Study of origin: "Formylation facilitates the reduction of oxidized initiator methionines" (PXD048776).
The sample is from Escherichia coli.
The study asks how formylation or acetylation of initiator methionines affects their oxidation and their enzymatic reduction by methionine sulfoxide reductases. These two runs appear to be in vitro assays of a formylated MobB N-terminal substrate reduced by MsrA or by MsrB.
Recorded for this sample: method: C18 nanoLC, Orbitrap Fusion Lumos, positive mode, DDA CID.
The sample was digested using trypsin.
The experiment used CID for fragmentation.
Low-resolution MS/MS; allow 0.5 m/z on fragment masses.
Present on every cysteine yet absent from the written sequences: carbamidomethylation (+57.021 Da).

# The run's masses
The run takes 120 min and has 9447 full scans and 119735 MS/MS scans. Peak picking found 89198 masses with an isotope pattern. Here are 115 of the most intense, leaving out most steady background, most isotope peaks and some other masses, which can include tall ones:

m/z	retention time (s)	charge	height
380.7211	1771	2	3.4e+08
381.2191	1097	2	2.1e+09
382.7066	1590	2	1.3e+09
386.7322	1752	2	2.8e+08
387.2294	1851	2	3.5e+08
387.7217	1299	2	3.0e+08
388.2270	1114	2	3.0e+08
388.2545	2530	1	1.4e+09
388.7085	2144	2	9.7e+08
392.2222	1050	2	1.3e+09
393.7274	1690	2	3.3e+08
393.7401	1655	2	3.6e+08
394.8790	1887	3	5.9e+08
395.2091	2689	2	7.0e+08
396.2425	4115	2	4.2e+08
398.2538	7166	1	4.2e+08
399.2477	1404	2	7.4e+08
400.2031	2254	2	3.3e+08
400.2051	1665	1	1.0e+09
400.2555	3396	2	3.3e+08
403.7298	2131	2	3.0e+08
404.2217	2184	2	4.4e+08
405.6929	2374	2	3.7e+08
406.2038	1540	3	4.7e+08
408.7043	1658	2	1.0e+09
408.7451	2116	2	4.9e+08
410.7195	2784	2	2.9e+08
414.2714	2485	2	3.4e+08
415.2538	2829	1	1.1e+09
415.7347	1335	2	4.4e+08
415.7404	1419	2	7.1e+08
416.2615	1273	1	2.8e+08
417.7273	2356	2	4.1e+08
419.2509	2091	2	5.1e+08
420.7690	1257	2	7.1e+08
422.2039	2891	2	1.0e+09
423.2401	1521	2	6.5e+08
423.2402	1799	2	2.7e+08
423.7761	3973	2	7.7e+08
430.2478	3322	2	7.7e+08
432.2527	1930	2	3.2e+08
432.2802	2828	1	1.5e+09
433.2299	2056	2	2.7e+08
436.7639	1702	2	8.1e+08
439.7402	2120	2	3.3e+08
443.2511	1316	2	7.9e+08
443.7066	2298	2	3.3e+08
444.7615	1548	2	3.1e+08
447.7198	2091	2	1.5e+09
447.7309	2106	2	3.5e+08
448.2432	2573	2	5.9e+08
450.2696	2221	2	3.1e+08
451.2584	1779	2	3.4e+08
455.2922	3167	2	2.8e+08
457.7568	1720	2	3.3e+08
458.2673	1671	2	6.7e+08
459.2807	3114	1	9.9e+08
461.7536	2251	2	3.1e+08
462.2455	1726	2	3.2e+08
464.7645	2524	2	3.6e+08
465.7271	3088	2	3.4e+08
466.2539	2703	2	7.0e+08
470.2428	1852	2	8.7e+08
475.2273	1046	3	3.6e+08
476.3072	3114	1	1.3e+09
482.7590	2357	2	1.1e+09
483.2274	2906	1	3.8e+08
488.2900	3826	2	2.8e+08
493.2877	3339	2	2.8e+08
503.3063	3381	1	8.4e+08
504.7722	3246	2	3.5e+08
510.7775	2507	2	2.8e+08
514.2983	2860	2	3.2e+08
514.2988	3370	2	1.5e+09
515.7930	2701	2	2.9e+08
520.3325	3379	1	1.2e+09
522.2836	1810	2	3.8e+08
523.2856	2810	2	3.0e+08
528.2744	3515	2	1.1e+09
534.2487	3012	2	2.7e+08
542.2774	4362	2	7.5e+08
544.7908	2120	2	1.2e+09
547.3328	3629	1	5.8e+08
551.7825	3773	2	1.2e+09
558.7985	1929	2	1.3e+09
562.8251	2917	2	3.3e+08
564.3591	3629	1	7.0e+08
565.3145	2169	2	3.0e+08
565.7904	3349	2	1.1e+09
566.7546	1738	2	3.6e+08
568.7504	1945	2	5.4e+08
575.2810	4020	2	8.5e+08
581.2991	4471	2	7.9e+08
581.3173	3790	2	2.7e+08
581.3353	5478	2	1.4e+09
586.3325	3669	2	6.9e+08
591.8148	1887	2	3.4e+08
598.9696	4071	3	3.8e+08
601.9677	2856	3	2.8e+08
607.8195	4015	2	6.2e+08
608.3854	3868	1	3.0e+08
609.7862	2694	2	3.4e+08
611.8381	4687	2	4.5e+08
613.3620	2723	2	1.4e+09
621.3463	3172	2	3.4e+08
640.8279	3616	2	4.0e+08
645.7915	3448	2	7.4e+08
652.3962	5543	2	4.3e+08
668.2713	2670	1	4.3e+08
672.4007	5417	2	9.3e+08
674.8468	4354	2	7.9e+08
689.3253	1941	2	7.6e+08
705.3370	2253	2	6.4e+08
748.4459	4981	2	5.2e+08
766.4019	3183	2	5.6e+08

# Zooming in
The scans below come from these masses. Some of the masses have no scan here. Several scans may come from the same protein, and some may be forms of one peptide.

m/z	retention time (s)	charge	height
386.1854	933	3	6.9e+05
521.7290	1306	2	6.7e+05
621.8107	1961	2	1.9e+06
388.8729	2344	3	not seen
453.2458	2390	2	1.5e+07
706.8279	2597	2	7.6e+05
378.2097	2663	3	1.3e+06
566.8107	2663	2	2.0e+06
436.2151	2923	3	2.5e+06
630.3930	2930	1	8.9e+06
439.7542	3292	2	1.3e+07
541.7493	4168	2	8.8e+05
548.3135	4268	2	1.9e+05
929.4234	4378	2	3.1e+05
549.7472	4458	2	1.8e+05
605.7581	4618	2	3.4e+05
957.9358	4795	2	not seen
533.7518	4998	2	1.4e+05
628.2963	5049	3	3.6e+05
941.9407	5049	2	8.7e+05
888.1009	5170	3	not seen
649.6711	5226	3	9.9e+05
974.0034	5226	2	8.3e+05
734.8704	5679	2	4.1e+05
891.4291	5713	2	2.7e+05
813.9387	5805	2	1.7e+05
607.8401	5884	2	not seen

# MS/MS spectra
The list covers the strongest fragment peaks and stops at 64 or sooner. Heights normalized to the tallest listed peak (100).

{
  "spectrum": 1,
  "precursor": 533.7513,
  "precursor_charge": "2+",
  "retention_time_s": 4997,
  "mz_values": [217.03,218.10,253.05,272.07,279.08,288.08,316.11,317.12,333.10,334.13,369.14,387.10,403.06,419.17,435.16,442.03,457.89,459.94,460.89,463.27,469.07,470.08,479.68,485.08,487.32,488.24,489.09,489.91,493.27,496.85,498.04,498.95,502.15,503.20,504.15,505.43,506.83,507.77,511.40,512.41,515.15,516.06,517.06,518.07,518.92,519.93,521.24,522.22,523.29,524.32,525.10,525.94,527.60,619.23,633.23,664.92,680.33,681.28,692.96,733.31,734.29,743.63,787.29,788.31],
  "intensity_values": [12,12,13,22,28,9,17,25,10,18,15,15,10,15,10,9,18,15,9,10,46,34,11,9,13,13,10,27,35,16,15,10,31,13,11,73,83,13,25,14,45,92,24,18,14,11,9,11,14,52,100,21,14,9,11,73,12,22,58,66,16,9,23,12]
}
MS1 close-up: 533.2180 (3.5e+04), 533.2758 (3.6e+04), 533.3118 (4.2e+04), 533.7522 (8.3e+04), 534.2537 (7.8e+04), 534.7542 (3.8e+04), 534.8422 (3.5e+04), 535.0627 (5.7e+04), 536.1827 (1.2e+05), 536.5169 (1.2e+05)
Assignments: y2+ at 288.08, b2-H2O+ at 316.11, b2+ at 334.13, y3+ at 419.17, b3-H2O+ at 502.15, b3-H2O+ isotope at 503.20, p-H2O++ at 525.10, y5+ at 733.31, y5+ isotope at 734.29
Top hit: WM[Oxidation]WQMLR [good, 90%]
Source protein: D-amino acid dehydrogenase (dadA, P0A6J7)

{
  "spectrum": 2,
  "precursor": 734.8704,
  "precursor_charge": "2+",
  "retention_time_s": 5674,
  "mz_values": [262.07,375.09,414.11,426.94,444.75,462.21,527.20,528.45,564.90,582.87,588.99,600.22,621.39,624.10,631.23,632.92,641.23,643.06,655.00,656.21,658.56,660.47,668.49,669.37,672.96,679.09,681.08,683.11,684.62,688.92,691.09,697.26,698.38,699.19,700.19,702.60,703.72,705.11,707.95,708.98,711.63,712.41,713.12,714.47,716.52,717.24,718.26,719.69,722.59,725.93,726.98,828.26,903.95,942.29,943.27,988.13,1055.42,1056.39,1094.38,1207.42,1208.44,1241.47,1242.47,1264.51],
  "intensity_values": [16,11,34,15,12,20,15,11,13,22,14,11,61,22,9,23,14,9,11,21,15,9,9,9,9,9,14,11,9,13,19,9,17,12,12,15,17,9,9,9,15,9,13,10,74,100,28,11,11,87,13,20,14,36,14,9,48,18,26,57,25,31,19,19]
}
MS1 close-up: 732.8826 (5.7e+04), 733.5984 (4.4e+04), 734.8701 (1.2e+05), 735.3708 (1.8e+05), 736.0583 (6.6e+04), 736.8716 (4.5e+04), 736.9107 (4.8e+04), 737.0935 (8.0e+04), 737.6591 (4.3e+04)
Assignments: y2+ at 262.07, y3+ at 375.09, b3+ at 414.11, b4+ at 527.20, y11++ at 621.39, b5-NH3+ at 624.10, b5+ at 641.23, p-H2O++ at 725.93, y8+ at 828.26, y9+ at 942.29, y9+ isotope at 943.27, y10+ at 1055.42, y10+ isotope at 1056.39, b10+ at 1094.38, b11+ at 1207.42, b11+ isotope at 1208.44, y11+ at 1241.47, y11+ isotope at 1242.47, b12+ at 1264.51
Top hit: NLWLNTGHGTLGW [firm, 99%]
Source protein: D-amino acid dehydrogenase (dadA, P0A6J7)

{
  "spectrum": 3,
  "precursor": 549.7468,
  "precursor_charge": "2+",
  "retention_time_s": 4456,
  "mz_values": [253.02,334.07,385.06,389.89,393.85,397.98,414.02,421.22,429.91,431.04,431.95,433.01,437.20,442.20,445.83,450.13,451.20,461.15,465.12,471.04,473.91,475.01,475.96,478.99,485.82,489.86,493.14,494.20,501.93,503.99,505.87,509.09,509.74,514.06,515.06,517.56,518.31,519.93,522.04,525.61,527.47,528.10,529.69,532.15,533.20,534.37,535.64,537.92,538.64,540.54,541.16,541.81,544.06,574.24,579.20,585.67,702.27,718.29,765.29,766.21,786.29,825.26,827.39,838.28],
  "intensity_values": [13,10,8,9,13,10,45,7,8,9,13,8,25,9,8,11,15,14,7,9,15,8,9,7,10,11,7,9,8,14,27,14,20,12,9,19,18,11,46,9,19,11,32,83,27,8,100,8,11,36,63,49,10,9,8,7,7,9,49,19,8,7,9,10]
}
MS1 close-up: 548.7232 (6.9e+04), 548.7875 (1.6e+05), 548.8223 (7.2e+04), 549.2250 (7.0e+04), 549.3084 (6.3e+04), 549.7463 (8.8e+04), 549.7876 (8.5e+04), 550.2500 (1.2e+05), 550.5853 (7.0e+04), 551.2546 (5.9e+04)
Assignments: no assignments
Top hit: no reliable match

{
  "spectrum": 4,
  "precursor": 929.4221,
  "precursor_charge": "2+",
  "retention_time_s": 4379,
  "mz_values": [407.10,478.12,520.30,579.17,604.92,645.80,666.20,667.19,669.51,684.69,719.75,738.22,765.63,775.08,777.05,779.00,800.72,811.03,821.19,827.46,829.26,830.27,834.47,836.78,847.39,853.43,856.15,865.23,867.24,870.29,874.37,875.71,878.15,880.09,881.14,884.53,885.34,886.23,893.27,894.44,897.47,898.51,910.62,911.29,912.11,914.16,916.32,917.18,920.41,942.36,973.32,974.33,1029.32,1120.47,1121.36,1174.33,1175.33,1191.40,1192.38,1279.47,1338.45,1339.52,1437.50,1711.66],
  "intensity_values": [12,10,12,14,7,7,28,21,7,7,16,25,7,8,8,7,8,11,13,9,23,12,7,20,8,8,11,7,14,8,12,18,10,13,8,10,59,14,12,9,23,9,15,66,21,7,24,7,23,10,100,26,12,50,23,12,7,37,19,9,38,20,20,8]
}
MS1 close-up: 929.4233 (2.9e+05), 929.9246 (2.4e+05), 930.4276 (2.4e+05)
Assignments: y3+ at 407.10, y4+ at 478.12, y5+ at 579.17, y6+ at 666.20, b6+ at 667.19, y13++ at 719.75, b7+ at 738.22, y14++ at 800.72, y7+ at 829.26, y7+ isotope at 830.27, y15++ at 836.78, b8-H2O+ at 867.24, b8+ at 885.34, b8+ isotope at 886.23, y8+ at 916.32, y8+ isotope at 917.18, p-H2O++ at 920.41, b9+ at 942.36, y9+ at 973.32, y9+ isotope at 974.33, b10+ at 1029.32, y10+ at 1120.47, y10+ isotope at 1121.36, b11-H2O+ at 1174.33, b11-H2O+ isotope at 1175.33, y11+ at 1191.40, b11+ at 1192.38, b12+ at 1279.47, y12+ at 1338.45, y12+ isotope at 1339.52, y13+ at 1437.50, b16+ at 1711.66
Top hit: ADAYVM[Oxidation]AFGSYSTAM[Oxidation]LK [firm, 99%]
Source protein: D-amino acid dehydrogenase (dadA, P0A6J7)

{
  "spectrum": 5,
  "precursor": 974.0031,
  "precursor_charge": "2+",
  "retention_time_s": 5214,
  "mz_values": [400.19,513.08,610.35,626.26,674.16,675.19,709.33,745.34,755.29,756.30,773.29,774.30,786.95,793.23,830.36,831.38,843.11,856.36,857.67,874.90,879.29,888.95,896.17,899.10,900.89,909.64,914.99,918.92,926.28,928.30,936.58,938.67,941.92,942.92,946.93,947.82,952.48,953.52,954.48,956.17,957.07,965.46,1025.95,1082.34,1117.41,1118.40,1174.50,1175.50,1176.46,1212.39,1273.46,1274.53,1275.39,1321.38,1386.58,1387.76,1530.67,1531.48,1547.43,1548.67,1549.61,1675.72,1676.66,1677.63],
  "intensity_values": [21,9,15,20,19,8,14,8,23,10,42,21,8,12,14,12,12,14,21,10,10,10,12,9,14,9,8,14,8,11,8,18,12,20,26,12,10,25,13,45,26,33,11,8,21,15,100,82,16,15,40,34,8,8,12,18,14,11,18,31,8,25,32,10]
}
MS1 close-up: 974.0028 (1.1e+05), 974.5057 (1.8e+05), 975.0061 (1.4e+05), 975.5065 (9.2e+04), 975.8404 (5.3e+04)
Assignments: y3+ at 400.19, y4+ at 513.08, y5+ at 626.26, b7+ at 674.16, b7+ isotope at 675.19, a8+ at 745.34, y6+ or b8-H2O+ at 755.29, b8+ at 773.29, b8+ isotope at 774.30, b9+ at 830.36, y7+ at 856.36, y8-H2O+ at 952.48, y9+ at 1117.41, y9+ isotope at 1118.40, y10+ at 1174.50, y10+ isotope at 1175.50, y11+ at 1273.46, y11+ isotope at 1274.53, b13+ at 1321.38, y12+ at 1386.58, b15-NH3+ at 1530.67, b15-NH3+ isotope at 1531.48, b16+ at 1675.72, b16+ isotope at 1676.66
Top hit: VGGM[Oxidation]AEIVGFNTELLQPR [firm, 99%]
Source protein: D-amino acid dehydrogenase (dadA, P0A6J7)

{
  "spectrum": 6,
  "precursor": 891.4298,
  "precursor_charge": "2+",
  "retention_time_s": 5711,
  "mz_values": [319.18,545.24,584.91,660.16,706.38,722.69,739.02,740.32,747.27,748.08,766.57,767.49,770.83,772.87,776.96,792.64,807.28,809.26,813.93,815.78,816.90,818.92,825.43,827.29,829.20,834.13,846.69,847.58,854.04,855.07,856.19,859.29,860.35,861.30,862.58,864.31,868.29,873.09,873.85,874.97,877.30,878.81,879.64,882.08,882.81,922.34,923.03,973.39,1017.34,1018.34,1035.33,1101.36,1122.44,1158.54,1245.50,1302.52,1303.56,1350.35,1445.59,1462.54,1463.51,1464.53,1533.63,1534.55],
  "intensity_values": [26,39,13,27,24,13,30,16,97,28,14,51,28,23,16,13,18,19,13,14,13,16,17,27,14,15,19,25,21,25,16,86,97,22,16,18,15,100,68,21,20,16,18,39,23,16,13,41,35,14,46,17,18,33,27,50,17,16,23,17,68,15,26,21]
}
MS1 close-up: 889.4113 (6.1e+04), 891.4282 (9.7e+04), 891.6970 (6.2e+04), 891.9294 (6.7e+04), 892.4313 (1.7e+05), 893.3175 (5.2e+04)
Assignments: y3+ at 319.18, y5+ at 545.24, y6+ at 660.16, y7+ at 747.27, y7+ isotope at 748.08, y15++ at 767.49, b8+ at 809.26, y8+ at 860.35, y8+ isotope at 861.30, p-H2O++ at 882.08, b9+ at 922.34, y9+ at 973.39, b10-H2O+ at 1017.34, b10+ at 1035.33, y10+ at 1101.36, b11+ at 1122.44, y11+ at 1158.54, y12+ at 1245.50, y13+ at 1302.52, y13+ isotope at 1303.56, b13+ at 1350.35, b14-H2O+ or y14-NH3+ at 1445.59, y14+ at 1462.54, b14+ at 1463.51, b14+ isotope at 1464.53, y15+ at 1533.63, y15+ isotope at 1534.55
Top hit: TM[Oxidation]ACGSGQLLSDLLSGR [firm, 99%]
Source protein: D-amino acid dehydrogenase (dadA, P0A6J7)

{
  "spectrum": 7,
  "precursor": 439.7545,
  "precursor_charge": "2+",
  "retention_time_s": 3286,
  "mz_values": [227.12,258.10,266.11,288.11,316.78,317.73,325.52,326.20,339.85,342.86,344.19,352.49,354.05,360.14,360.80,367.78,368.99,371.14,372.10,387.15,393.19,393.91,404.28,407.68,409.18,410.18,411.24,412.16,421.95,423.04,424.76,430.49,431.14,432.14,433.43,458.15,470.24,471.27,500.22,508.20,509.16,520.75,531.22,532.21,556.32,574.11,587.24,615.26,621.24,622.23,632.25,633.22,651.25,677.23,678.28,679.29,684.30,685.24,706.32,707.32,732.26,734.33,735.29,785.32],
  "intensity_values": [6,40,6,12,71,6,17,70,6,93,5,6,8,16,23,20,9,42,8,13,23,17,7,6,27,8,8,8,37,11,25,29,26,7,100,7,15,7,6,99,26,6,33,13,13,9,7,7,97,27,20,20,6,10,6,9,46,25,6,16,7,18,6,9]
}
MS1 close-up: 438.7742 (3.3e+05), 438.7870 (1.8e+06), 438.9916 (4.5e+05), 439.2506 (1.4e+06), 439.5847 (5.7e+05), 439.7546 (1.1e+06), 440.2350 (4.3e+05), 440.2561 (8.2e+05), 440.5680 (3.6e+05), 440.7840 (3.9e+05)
Assignments: b3+ at 258.10, y6++ at 367.78, b4+ at 371.14, b4+ isotope at 372.10, y3+ at 409.18, y3+ isotope at 410.18, b5+ at 470.24, y4+ at 508.20, y4+ isotope at 509.16, b6-H2O+ at 615.26, y5+ at 621.24, y5+ isotope at 622.23, b6+ at 633.22, b7+ at 732.26, y6+ at 734.33, y6+ isotope at 735.29
Top hit: SGLLVM[Dioxidation]VK [good, 90%]
Source protein: Glutamine-binding periplasmic protein (glnH, P0AEQ5)

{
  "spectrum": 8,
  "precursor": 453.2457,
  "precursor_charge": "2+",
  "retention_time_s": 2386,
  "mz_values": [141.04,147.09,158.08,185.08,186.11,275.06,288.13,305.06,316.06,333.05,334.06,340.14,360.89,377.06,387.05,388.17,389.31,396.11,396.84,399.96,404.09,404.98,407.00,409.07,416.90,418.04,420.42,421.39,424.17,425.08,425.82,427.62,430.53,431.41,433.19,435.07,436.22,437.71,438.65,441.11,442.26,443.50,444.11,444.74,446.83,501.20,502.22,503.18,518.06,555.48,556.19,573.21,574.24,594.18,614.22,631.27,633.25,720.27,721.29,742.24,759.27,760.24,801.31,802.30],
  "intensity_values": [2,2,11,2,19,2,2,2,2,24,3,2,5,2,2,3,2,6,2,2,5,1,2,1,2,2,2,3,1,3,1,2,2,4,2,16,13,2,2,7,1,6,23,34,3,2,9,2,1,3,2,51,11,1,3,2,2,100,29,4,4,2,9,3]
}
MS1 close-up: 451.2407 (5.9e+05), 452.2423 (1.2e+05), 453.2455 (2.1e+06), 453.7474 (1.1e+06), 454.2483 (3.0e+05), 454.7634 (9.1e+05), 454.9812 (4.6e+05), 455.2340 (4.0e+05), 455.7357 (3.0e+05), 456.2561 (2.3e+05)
Assignments: y1+ at 147.09, a2+ at 158.08, b2+ at 186.11, a3+ at 305.06, b3-NH3+ at 316.06, b3+ at 333.05, y3+ at 388.17, y7++ at 396.11, b4+ at 404.09, b4+ isotope at 404.98, p-H2O++ at 444.11, y4+ at 502.22, y4+ isotope at 503.18, y5+ at 573.21, y5+ isotope at 574.24, b6-NH3+ at 614.22, y6+ at 720.27, y6+ isotope at 721.29, b7-NH3+ at 742.24, b7+ at 759.27, b7+ isotope at 760.24
Top hit: NAFANLQK [firm, 99%]
Source protein: PTS system glucose-specific EIICB component (ptsG, P69788)

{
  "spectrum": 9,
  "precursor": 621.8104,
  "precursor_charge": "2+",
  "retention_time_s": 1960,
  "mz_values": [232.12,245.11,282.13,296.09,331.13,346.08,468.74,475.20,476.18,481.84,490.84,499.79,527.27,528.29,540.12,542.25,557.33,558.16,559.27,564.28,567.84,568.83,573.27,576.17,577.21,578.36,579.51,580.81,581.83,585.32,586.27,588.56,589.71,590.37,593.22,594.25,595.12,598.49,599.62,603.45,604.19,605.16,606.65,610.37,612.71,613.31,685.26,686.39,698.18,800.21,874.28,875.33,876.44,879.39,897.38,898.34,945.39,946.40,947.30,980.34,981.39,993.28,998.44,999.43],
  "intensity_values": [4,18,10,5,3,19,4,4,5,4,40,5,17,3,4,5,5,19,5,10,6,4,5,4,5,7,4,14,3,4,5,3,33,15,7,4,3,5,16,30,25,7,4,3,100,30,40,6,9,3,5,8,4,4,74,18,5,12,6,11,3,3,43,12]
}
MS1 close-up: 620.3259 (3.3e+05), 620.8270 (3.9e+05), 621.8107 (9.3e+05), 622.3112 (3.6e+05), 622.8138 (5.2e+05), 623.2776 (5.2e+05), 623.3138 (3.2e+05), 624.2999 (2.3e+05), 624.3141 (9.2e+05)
Assignments: y2+ at 232.12, b2+ at 245.11, y3+ at 331.13, b3+ at 346.08, y10-H2O++ at 490.84, y10++ at 499.79, y5+ at 527.27, y5+ isotope at 528.29, b5-H2O+ at 540.12, b5+ at 558.16, b5+ isotope at 559.27, y11-H2O++ at 564.28, y11++ at 573.27, y6-H2O+ at 610.37, p-H2O++ at 612.71, y7+ at 685.26, y7+ isotope at 686.39, b7-H2O+ at 698.18, y9-H2O+ at 879.39, y9+ at 897.38, y9+ isotope at 898.34, y10+ at 998.44, y10+ isotope at 999.43
Top hit: PM[Oxidation]TPDGTPVVGR [firm, 98%]
Source protein: D-amino acid dehydrogenase (dadA, P0A6J7)

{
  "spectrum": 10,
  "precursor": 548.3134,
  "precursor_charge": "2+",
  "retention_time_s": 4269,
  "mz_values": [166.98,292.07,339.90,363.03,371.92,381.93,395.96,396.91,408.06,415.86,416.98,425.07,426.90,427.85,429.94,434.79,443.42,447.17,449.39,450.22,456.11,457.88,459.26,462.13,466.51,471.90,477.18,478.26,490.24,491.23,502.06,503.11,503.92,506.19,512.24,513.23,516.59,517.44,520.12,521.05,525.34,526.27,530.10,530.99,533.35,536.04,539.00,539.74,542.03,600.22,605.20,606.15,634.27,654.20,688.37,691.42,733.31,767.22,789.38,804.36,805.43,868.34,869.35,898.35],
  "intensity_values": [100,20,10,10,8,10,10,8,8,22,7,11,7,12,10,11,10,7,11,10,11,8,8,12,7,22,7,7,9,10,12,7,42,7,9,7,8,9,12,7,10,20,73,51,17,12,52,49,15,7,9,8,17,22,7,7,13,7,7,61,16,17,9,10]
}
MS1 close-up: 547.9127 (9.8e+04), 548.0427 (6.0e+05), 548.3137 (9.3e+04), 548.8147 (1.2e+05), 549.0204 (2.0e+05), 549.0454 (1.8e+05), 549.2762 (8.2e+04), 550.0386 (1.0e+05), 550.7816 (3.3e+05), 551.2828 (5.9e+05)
Assignments: b2+ at 292.07, b3+ at 363.03, y4+ at 408.06, b4+ at 462.13, p-H2O++ at 539.00, y6+ at 634.27, b6+ at 688.37, y7+ at 733.31, y8+ at 804.36, y8+ isotope at 805.43
Top hit: YQAVIIGFGK [firm, 99%]
Source protein: Probable pyridine nucleotide-disulfide oxidoreductase RclA (rclA, P77212)

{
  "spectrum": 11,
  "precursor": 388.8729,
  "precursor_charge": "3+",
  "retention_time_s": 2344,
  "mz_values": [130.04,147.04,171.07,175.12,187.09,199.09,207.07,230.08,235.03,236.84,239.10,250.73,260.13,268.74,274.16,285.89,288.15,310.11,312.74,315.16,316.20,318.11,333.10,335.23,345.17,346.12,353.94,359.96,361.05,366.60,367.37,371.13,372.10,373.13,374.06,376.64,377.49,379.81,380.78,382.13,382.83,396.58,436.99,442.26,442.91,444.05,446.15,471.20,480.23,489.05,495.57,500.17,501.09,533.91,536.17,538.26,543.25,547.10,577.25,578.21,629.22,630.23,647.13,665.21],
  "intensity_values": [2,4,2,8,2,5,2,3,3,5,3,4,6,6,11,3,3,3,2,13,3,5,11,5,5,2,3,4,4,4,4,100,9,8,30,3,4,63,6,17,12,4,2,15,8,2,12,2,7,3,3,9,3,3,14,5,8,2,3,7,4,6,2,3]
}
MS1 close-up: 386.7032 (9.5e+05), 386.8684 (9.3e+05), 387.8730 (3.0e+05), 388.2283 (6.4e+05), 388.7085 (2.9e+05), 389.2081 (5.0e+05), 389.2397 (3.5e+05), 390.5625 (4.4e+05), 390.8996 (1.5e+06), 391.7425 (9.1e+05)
Assignments: y1+ at 175.12, y2+ at 274.16, b5++ at 315.16, y5++ at 333.10, p-H2O+++ at 382.83, b7++ at 446.15, b4+ at 500.17, b4+ isotope at 501.09, y4+ at 536.17, b5+ at 629.22, y5+ at 665.21
Top hit: RETLEM[Dioxidation]VVR [good, 90%]
Source protein: D-amino acid dehydrogenase (dadA, P0A6J7)

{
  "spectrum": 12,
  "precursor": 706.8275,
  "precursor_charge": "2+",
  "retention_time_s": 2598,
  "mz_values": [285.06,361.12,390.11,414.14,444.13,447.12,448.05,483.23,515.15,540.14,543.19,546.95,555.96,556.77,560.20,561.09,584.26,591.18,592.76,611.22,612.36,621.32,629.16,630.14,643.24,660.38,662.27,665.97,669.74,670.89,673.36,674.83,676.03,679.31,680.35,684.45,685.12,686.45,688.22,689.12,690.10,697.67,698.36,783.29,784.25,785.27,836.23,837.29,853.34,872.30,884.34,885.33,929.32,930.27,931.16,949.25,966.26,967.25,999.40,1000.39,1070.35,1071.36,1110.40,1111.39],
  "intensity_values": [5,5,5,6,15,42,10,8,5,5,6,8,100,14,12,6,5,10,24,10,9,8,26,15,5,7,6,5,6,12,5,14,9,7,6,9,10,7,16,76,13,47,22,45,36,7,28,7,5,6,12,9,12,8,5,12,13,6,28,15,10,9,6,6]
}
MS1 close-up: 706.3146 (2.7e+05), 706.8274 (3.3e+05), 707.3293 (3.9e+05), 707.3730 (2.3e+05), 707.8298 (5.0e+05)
Assignments: y3+ at 390.11, b4+ at 414.14, y4+ at 447.12, y4+ isotope at 448.05, y5-NH3+ at 543.19, y5+ at 560.20, y10++ at 592.76, y6+ at 689.12, y6+ isotope at 690.10, p-H2O++ at 697.67, y7+ at 836.23, y7+ isotope at 837.29, b7+ at 853.34, b8-NH3+ at 949.25, b8+ at 966.26, b8+ isotope at 967.25, y8+ at 999.40, y8+ isotope at 1000.39, y9+ at 1070.35
Top hit: IDNAYM[Oxidation]ELGTNR [firm, 99%]
Source protein: Glutamine-binding periplasmic protein (glnH, P0AEQ5)

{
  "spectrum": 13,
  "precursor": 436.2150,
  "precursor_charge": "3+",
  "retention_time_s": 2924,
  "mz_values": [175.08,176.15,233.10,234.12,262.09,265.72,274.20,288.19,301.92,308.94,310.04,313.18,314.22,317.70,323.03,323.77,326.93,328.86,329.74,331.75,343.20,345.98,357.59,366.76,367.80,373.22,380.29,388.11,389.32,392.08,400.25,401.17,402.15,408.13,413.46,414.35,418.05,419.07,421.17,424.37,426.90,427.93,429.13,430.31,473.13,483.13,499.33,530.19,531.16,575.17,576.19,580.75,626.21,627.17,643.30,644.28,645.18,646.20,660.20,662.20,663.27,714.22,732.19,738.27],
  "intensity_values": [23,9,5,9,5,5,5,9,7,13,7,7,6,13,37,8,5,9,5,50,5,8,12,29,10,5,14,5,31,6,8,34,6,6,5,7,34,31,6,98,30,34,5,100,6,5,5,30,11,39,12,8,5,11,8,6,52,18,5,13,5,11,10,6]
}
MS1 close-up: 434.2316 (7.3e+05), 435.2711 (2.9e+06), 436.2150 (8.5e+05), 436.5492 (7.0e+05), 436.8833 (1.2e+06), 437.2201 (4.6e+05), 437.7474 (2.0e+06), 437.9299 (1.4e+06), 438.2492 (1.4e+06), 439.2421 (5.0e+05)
Assignments: b5++ at 288.19, b3+ at 313.18, y5++ at 323.03, b6++ at 331.75, y6-H2O++ at 357.59, y6++ at 366.76, b7-H2O++ at 380.29, b7++ at 389.32, b8++ at 418.05, p-H2O+++ at 430.31, y3+ at 473.13, y4+ at 530.19, y4+ isotope at 531.16, b5+ at 575.17, b5+ isotope at 576.19, b10++ or y10-H2O++ at 580.75, y5-H2O+ at 627.17, y5+ at 645.18, y5+ isotope at 646.20, b6+ at 662.20, b6+ isotope at 663.27, y6-H2O+ at 714.22, y6+ at 732.19
Top hit: KAIDFSDGYYK [firm, 99%]
Source protein: Glutamine-binding periplasmic protein (glnH, P0AEQ5)

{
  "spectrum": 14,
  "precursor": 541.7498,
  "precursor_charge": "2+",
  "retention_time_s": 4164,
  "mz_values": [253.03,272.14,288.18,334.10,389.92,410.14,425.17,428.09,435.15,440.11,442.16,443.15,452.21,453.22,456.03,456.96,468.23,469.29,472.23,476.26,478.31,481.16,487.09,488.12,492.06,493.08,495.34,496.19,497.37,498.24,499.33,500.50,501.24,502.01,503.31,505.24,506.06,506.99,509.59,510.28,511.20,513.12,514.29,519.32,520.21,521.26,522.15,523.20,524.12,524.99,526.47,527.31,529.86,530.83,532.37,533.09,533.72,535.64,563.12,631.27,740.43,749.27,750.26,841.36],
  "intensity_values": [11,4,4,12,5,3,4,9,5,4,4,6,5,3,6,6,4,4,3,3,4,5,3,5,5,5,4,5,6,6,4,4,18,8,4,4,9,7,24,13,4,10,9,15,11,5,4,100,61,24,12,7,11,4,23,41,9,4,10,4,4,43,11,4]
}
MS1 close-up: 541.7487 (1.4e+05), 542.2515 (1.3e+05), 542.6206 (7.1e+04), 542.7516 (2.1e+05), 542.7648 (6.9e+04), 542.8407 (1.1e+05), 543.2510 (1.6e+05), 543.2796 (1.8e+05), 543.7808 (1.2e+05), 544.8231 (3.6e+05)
Compared with scan 1, this peptide measures about 16.00 Da heavier. Shared peaks include scan 1's b2+ and y2+. Moved by the same mass: that scan's y3+ to 435.15, y5+ to 749.27.
Assignments: y2+ at 288.18, b2+ at 334.10, y3+ at 435.15, a3+ at 492.06, p-H2O++ at 533.09, y4+ at 563.12, b4-NH3+ at 631.27, y5+ at 749.27, y5+ isotope at 750.26
Top hit: WM[Oxidation]WQM[Oxidation]LR [good, 95%]
Source protein: D-amino acid dehydrogenase (dadA, P0A6J7)

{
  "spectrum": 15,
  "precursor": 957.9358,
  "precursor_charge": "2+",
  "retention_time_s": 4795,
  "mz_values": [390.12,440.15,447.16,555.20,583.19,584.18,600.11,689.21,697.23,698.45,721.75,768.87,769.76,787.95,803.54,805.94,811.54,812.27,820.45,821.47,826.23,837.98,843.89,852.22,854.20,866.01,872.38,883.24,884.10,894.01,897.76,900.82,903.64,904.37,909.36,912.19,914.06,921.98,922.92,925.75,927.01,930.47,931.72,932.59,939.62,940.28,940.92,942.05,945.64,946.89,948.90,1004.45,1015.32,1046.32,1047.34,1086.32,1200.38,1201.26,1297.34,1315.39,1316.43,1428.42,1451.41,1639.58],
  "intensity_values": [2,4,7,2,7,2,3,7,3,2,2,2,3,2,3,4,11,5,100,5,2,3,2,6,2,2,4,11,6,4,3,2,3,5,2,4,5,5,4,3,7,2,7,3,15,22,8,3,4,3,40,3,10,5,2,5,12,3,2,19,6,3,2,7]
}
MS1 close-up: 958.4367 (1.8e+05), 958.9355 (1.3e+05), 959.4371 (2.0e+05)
Against scan 12, this peptide measures about 502.22 Da heavier. Shared peaks include scan 12's y3+, y4+ and y6+.
Assignments: y3+ at 390.12, y4+ at 447.16, b5-NH3+ at 583.19, b5-NH3+ isotope at 584.18, b5+ at 600.11, y6+ at 689.21, b6-H2O+ at 697.23, b7-NH3+ at 812.27, y14++ at 820.45, y7+ at 852.22, b8-NH3+ at 883.24, b8-NH3+ isotope at 884.10, p-H2O++ at 948.90, y8+ at 1015.32, b9-NH3+ at 1046.32, b9-NH3+ isotope at 1047.34, y9+ at 1086.32, y10+ at 1200.38, y10+ isotope at 1201.26, y11-H2O+ at 1297.34, y11+ at 1315.39, y11+ isotope at 1316.43, y12+ at 1428.42, b12-NH3+ at 1451.41, y14+ at 1639.58
Top hit: QFPNIDNAYM[Dioxidation]ELGTNR [good, 90%]
Source protein: Glutamine-binding periplasmic protein (glnH, P0AEQ5)

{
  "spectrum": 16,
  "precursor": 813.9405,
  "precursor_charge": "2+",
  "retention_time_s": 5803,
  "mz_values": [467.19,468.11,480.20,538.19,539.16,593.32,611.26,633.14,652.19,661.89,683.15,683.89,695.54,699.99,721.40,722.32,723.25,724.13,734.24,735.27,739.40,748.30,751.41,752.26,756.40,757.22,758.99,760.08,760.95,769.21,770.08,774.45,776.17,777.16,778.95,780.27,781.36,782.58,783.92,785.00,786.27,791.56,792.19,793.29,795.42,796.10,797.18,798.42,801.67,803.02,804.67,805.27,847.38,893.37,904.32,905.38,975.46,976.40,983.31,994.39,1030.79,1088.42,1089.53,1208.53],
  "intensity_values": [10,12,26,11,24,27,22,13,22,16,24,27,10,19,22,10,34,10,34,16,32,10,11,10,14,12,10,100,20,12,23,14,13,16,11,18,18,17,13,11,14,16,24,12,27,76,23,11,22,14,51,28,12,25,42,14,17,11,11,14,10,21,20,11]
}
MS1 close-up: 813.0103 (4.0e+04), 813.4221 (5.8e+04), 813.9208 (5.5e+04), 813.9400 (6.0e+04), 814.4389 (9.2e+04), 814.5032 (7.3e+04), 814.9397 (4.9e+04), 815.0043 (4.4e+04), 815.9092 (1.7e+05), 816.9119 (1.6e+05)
Assignments: b4+ at 468.11, b5+ at 539.16, y5+ at 633.14, b6+ at 652.19, b7+ at 723.25, b7+ isotope at 724.13, y6+ at 734.24, y6+ isotope at 735.27, b8+ at 780.27, p-H2O++ at 804.67, y7+ at 847.38, b9+ at 893.37, y8+ at 904.32, y8+ isotope at 905.38, y9+ at 975.46, b10+ at 994.39, y10+ at 1088.42, b12+ at 1208.53
Top hit: [Delta:H(2)C(2)]-NVDLALAGITITDER [good, 90%]
Source protein: Glutamine-binding periplasmic protein (glnH, P0AEQ5)

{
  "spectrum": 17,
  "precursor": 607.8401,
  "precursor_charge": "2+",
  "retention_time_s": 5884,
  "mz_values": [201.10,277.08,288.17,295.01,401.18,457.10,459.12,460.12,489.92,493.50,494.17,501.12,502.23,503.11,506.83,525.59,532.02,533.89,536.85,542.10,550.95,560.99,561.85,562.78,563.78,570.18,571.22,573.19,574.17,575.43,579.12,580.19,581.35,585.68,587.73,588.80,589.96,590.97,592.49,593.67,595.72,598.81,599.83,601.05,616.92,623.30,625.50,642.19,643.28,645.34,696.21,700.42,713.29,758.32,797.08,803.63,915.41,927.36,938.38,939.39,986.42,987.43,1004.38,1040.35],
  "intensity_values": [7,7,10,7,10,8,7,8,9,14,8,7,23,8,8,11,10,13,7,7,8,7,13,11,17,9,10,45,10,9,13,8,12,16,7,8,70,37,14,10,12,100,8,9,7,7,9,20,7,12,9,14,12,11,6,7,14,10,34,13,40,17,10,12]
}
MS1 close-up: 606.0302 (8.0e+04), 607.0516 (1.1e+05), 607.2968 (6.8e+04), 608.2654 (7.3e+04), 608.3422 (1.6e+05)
Assignments: a2+ at 201.10, y2+ at 288.17, y3+ at 401.18, y9++ at 494.17, a5+ at 501.12, y4+ at 502.23, y4+ isotope at 503.11, y5+ at 573.19, y5+ isotope at 574.17, p-H2O++ at 598.81, b6+ at 642.19, b6+ isotope at 643.28, b7-NH3+ at 696.21, b7+ at 713.29, y8+ at 915.41, b9+ at 927.36, y9+ at 986.42, y9+ isotope at 987.43, b10+ at 1040.35
Top hit: DIADNIATILR [firm, 99%]
Source protein: Probable pyridine nucleotide-disulfide oxidoreductase RclA (rclA, P77212)

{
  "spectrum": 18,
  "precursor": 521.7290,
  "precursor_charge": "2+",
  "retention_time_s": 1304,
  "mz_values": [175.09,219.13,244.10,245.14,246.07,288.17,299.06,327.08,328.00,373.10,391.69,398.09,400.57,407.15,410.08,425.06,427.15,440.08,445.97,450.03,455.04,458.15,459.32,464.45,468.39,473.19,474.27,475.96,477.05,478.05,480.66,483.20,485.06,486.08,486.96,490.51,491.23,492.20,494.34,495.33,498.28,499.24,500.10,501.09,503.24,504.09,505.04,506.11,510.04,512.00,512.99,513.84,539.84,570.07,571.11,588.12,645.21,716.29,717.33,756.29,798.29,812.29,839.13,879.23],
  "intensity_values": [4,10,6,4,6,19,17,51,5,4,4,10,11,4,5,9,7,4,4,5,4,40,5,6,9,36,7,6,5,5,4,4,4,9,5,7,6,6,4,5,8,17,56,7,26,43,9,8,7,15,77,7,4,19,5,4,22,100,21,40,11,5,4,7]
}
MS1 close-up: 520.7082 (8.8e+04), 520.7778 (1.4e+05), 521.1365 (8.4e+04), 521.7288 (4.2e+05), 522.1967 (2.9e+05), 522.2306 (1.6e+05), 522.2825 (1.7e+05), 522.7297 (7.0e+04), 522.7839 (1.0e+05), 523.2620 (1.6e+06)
Assignments: a2+ at 299.06, b2+ at 327.08, b3+ at 398.09, a4+ at 427.15, b4+ at 455.04, y5+ at 473.19, y5+ isotope at 474.27, p-H2O++ at 512.99, b5+ at 570.07, y7+ at 645.21, y8+ at 716.29, y8+ isotope at 717.33
Top hit: YM[Dioxidation]AGDPTAGK [good, 90%]
Source protein: PTS system glucose-specific EIICB component (ptsG, P69788)

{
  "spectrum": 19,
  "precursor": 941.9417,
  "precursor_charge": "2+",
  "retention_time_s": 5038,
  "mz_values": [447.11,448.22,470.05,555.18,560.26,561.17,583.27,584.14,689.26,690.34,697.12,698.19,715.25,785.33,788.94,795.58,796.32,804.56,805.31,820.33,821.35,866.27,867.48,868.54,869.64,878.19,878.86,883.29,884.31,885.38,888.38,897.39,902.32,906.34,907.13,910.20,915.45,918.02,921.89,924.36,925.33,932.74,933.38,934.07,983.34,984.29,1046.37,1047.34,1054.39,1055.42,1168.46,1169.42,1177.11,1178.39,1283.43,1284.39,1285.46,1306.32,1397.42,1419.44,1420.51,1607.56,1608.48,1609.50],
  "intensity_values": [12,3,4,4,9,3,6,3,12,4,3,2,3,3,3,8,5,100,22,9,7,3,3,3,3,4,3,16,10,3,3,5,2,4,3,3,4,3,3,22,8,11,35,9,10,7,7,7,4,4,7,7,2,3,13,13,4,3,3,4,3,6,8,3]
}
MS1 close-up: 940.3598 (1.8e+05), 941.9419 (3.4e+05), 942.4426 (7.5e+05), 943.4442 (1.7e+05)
Relative to scan 15, the neutral mass is about 31.99 Da lighter. The peaks in common include that scan's y4+ and y6+. Shifted by that mass: scan 15's y7+ to 820.33, y8+ to 983.34, y9+ to 1054.39, y10+ to 1168.46, y11+ to 1283.43.
Assignments: y4+ at 447.11, y4+ isotope at 448.22, b4-NH3+ at 470.05, y5+ at 560.26, y5+ isotope at 561.17, b5-NH3+ at 583.27, b5-NH3+ isotope at 584.14, y6+ at 689.26, y6+ isotope at 690.34, b6+ at 715.25, y14++ at 804.56, y7+ at 820.33, b8-NH3+ at 883.29, b8-NH3+ isotope at 884.31, p-H2O++ at 932.74, y8+ at 983.34, y8+ isotope at 984.29, b9-NH3+ at 1046.37, y9+ at 1054.39, y10+ at 1168.46, y11+ at 1283.43, y11+ isotope at 1284.39, b12-NH3+ at 1419.44, b12-NH3+ isotope at 1420.51, y14+ at 1607.56
Top hit: QFPNIDNAYMELGTNR [firm, 99%]
Source protein: Glutamine-binding periplasmic protein (glnH, P0AEQ5)

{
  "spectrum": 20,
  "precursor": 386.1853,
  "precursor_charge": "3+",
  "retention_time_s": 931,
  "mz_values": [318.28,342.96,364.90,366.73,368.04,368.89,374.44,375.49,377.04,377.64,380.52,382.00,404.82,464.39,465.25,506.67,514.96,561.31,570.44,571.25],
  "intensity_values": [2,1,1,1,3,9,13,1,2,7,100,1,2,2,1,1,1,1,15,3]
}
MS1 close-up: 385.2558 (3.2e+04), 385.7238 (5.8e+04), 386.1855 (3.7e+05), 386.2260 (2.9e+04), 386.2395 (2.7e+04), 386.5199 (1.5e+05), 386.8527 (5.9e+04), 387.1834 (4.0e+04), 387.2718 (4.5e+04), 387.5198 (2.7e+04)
Assignments: b6-H2O++ at 377.64, p-H2O+++ at 380.52
Top hit: QTM[Dioxidation]EIHHTK [tentative, 40%]
Source protein: Superoxide dismutase [Mn] (sodA, P66828), if the peptide is right

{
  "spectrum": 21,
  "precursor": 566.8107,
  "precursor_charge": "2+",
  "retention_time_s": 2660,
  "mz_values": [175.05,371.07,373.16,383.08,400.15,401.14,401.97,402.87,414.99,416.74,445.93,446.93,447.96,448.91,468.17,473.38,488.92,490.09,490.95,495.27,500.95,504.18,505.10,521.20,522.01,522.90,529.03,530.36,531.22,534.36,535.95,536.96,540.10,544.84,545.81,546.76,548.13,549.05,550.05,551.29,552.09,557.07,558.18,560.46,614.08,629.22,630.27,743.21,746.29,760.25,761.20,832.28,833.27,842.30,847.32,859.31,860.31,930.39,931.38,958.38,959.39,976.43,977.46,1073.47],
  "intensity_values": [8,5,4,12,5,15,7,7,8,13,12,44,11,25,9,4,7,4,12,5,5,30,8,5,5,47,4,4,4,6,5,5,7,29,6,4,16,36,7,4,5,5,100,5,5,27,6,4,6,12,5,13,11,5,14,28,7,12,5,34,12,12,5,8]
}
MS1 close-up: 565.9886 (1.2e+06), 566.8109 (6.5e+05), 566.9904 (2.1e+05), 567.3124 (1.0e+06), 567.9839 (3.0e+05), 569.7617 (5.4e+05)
Relative to scan 11, this peptide measures about 31.99 Da lighter. Shared peaks include scan 11's b5+ and y1+. Moved by the same mass: that scan's y4+ to 504.18.
Assignments: y1+ at 175.05, y3+ at 373.16, y4+ at 504.18, y4+ isotope at 505.10, p-H2O++ at 558.18, b5+ at 629.22, b5+ isotope at 630.27, b6-NH3+ at 743.21, y6+ at 746.29, b6+ at 760.25, b6+ isotope at 761.20, b7-NH3+ at 842.30, y7+ at 847.32, b7+ at 859.31, b7+ isotope at 860.31, a8+ at 930.39, b8+ at 958.38, y8+ at 976.43, y8+ isotope at 977.46
Top hit: RETLEMVVR [firm, 99%]
Source protein: D-amino acid dehydrogenase (dadA, P0A6J7)

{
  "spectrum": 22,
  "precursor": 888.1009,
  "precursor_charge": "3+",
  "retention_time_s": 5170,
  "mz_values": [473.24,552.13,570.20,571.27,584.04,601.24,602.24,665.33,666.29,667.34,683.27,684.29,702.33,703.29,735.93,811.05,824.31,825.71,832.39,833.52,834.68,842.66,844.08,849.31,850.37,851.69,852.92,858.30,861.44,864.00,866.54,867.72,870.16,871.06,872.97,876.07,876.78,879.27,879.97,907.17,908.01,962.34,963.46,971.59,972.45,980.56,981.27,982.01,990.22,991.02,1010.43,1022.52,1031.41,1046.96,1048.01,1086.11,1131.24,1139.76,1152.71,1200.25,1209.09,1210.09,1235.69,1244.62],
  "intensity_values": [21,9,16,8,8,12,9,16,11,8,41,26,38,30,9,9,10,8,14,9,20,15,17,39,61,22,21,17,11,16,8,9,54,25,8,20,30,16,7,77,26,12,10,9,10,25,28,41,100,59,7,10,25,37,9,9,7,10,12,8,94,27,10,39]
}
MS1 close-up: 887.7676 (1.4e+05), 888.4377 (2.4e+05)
Assignments: y4+ at 473.24, b6+ at 570.20, y5+ at 601.24, b7-H2O+ at 665.33, b7+ at 683.27, y6+ at 702.33, y7-NH3+ at 832.39, y7-NH3+ isotope at 833.52, y7+ at 849.31, b17++ at 907.17, y8+ at 962.34, b18++ or y17-H2O++ at 981.27, y17++ at 990.22, b10+ at 1010.43, b19-H2O++ at 1022.52, b19++ at 1031.41, y18++ at 1046.96, b21++ at 1152.71, b22++ at 1209.09, b23-H2O++ at 1235.69, b23++ at 1244.62
Top hit: LTGGLQLPN[Deamidated]DETGDCQLFTQNLAR [fair, 70%]
Source protein: D-amino acid dehydrogenase (dadA, P0A6J7), if the peptide is right

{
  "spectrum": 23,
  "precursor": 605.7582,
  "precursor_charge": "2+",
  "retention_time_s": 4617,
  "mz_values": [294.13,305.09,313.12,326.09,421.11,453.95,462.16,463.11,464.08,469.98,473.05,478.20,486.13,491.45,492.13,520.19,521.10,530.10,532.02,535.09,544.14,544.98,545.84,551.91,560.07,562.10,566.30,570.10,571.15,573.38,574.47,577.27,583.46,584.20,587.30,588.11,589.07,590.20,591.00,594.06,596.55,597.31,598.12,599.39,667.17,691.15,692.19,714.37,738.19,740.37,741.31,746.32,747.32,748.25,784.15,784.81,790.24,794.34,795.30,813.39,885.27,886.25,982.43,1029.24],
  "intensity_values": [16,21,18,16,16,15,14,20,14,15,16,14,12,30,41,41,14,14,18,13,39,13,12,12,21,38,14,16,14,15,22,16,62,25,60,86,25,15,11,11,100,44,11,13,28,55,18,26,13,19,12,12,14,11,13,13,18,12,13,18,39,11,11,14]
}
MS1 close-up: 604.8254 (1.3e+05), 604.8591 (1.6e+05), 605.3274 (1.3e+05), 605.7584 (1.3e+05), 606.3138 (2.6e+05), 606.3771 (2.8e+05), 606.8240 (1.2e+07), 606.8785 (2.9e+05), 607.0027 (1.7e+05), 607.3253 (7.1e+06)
Against scan 4, this peptide measures about 647.33 Da lighter. The peaks in common include scan 4's b6+, b7+ and b8+. Moved by the same mass: that scan's y9+ to 326.09 (y3+ here), y10+ to 473.05 (y4+ here), y11+ to 544.14 (y5+ here), y12+ to 691.15 (y6+ here), y13+ to 790.24 (y7+ here).
Assignments: y3+ at 326.09, b4+ at 421.11, y4+ at 473.05, b5+ at 520.19, b5+ isotope at 521.10, y5+ at 544.14, y5+ isotope at 544.98, p-H2O++ at 596.55, b6+ at 667.17, y6+ at 691.15, y6+ isotope at 692.19, b7+ at 738.19, y7+ at 790.24, b8+ at 885.27, b8+ isotope at 886.25
Top hit: ADAYVM[Oxidation]AFGSY [firm, 99%]
Source protein: D-amino acid dehydrogenase (dadA, P0A6J7)

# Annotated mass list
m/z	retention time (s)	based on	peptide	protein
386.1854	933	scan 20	QTM[Dioxidation]EIHHTK (only a guess)	sodA, if the peptide is right
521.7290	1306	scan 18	YM[Dioxidation]AGDPTAGK	ptsG
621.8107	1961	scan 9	PM[Oxidation]TPDGTPVVGR	dadA
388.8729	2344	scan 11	RETLEM[Dioxidation]VVR	dadA
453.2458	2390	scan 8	NAFANLQK	ptsG
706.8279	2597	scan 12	IDNAYM[Oxidation]ELGTNR	glnH
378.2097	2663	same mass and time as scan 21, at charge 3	RETLEMVVR	dadA
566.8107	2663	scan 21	RETLEMVVR	dadA
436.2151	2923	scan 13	KAIDFSDGYYK	glnH
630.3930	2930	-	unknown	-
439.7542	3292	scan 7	SGLLVM[Dioxidation]VK	glnH
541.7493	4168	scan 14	WM[Oxidation]WQM[Oxidation]LR	dadA
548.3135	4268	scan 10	YQAVIIGFGK	rclA
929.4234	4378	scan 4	ADAYVM[Oxidation]AFGSYSTAM[Oxidation]LK	dadA
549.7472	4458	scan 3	unknown	-
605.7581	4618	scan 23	ADAYVM[Oxidation]AFGSY	dadA
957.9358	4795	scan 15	QFPNIDNAYM[Dioxidation]ELGTNR	glnH
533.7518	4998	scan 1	WM[Oxidation]WQMLR	dadA
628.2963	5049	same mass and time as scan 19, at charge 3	QFPNIDNAYMELGTNR	glnH
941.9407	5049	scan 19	QFPNIDNAYMELGTNR	glnH
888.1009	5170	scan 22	LTGGLQLPN[Deamidated]DETGDCQLFTQNLAR (uncertain)	dadA, if the peptide is right
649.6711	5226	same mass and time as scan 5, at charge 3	VGGM[Oxidation]AEIVGFNTELLQPR	dadA
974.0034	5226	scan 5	VGGM[Oxidation]AEIVGFNTELLQPR	dadA
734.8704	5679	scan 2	NLWLNTGHGTLGW	dadA
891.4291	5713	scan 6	TM[Oxidation]ACGSGQLLSDLLSGR	dadA
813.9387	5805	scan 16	[Delta:H(2)C(2)]-NVDLALAGITITDER	glnH
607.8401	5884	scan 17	DIADNIATILR	rclA

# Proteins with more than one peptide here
- Scans 1, 2, 4, 5, 6, 9, 11, 14, 21 and 23: 8 peptides of D-amino acid dehydrogenase (dadA, P0A6J7). These scans cover residues 88-94, 246-262, 310-336, 356-367 and 372-401 of its 432 residues. Scan 22 may belong here too.
- Scans 7, 12, 13, 15, 16 and 19: 5 peptides of Glutamine-binding periplasmic protein (glnH, P0AEQ5). These scans cover residues 83-97, 99-117 and 157-172 of its 248 residues.
- Scans 8 and 18: 2 peptides of PTS system glucose-specific EIICB component (ptsG, P69788). These scans cover residues 4-11 and 240-249 of its 477 residues.
- Scans 10 and 17: 2 peptides of Probable pyridine nucleotide-disulfide oxidoreductase RclA (rclA, P77212). These scans cover residues 4-13 and 200-210 of its 441 residues.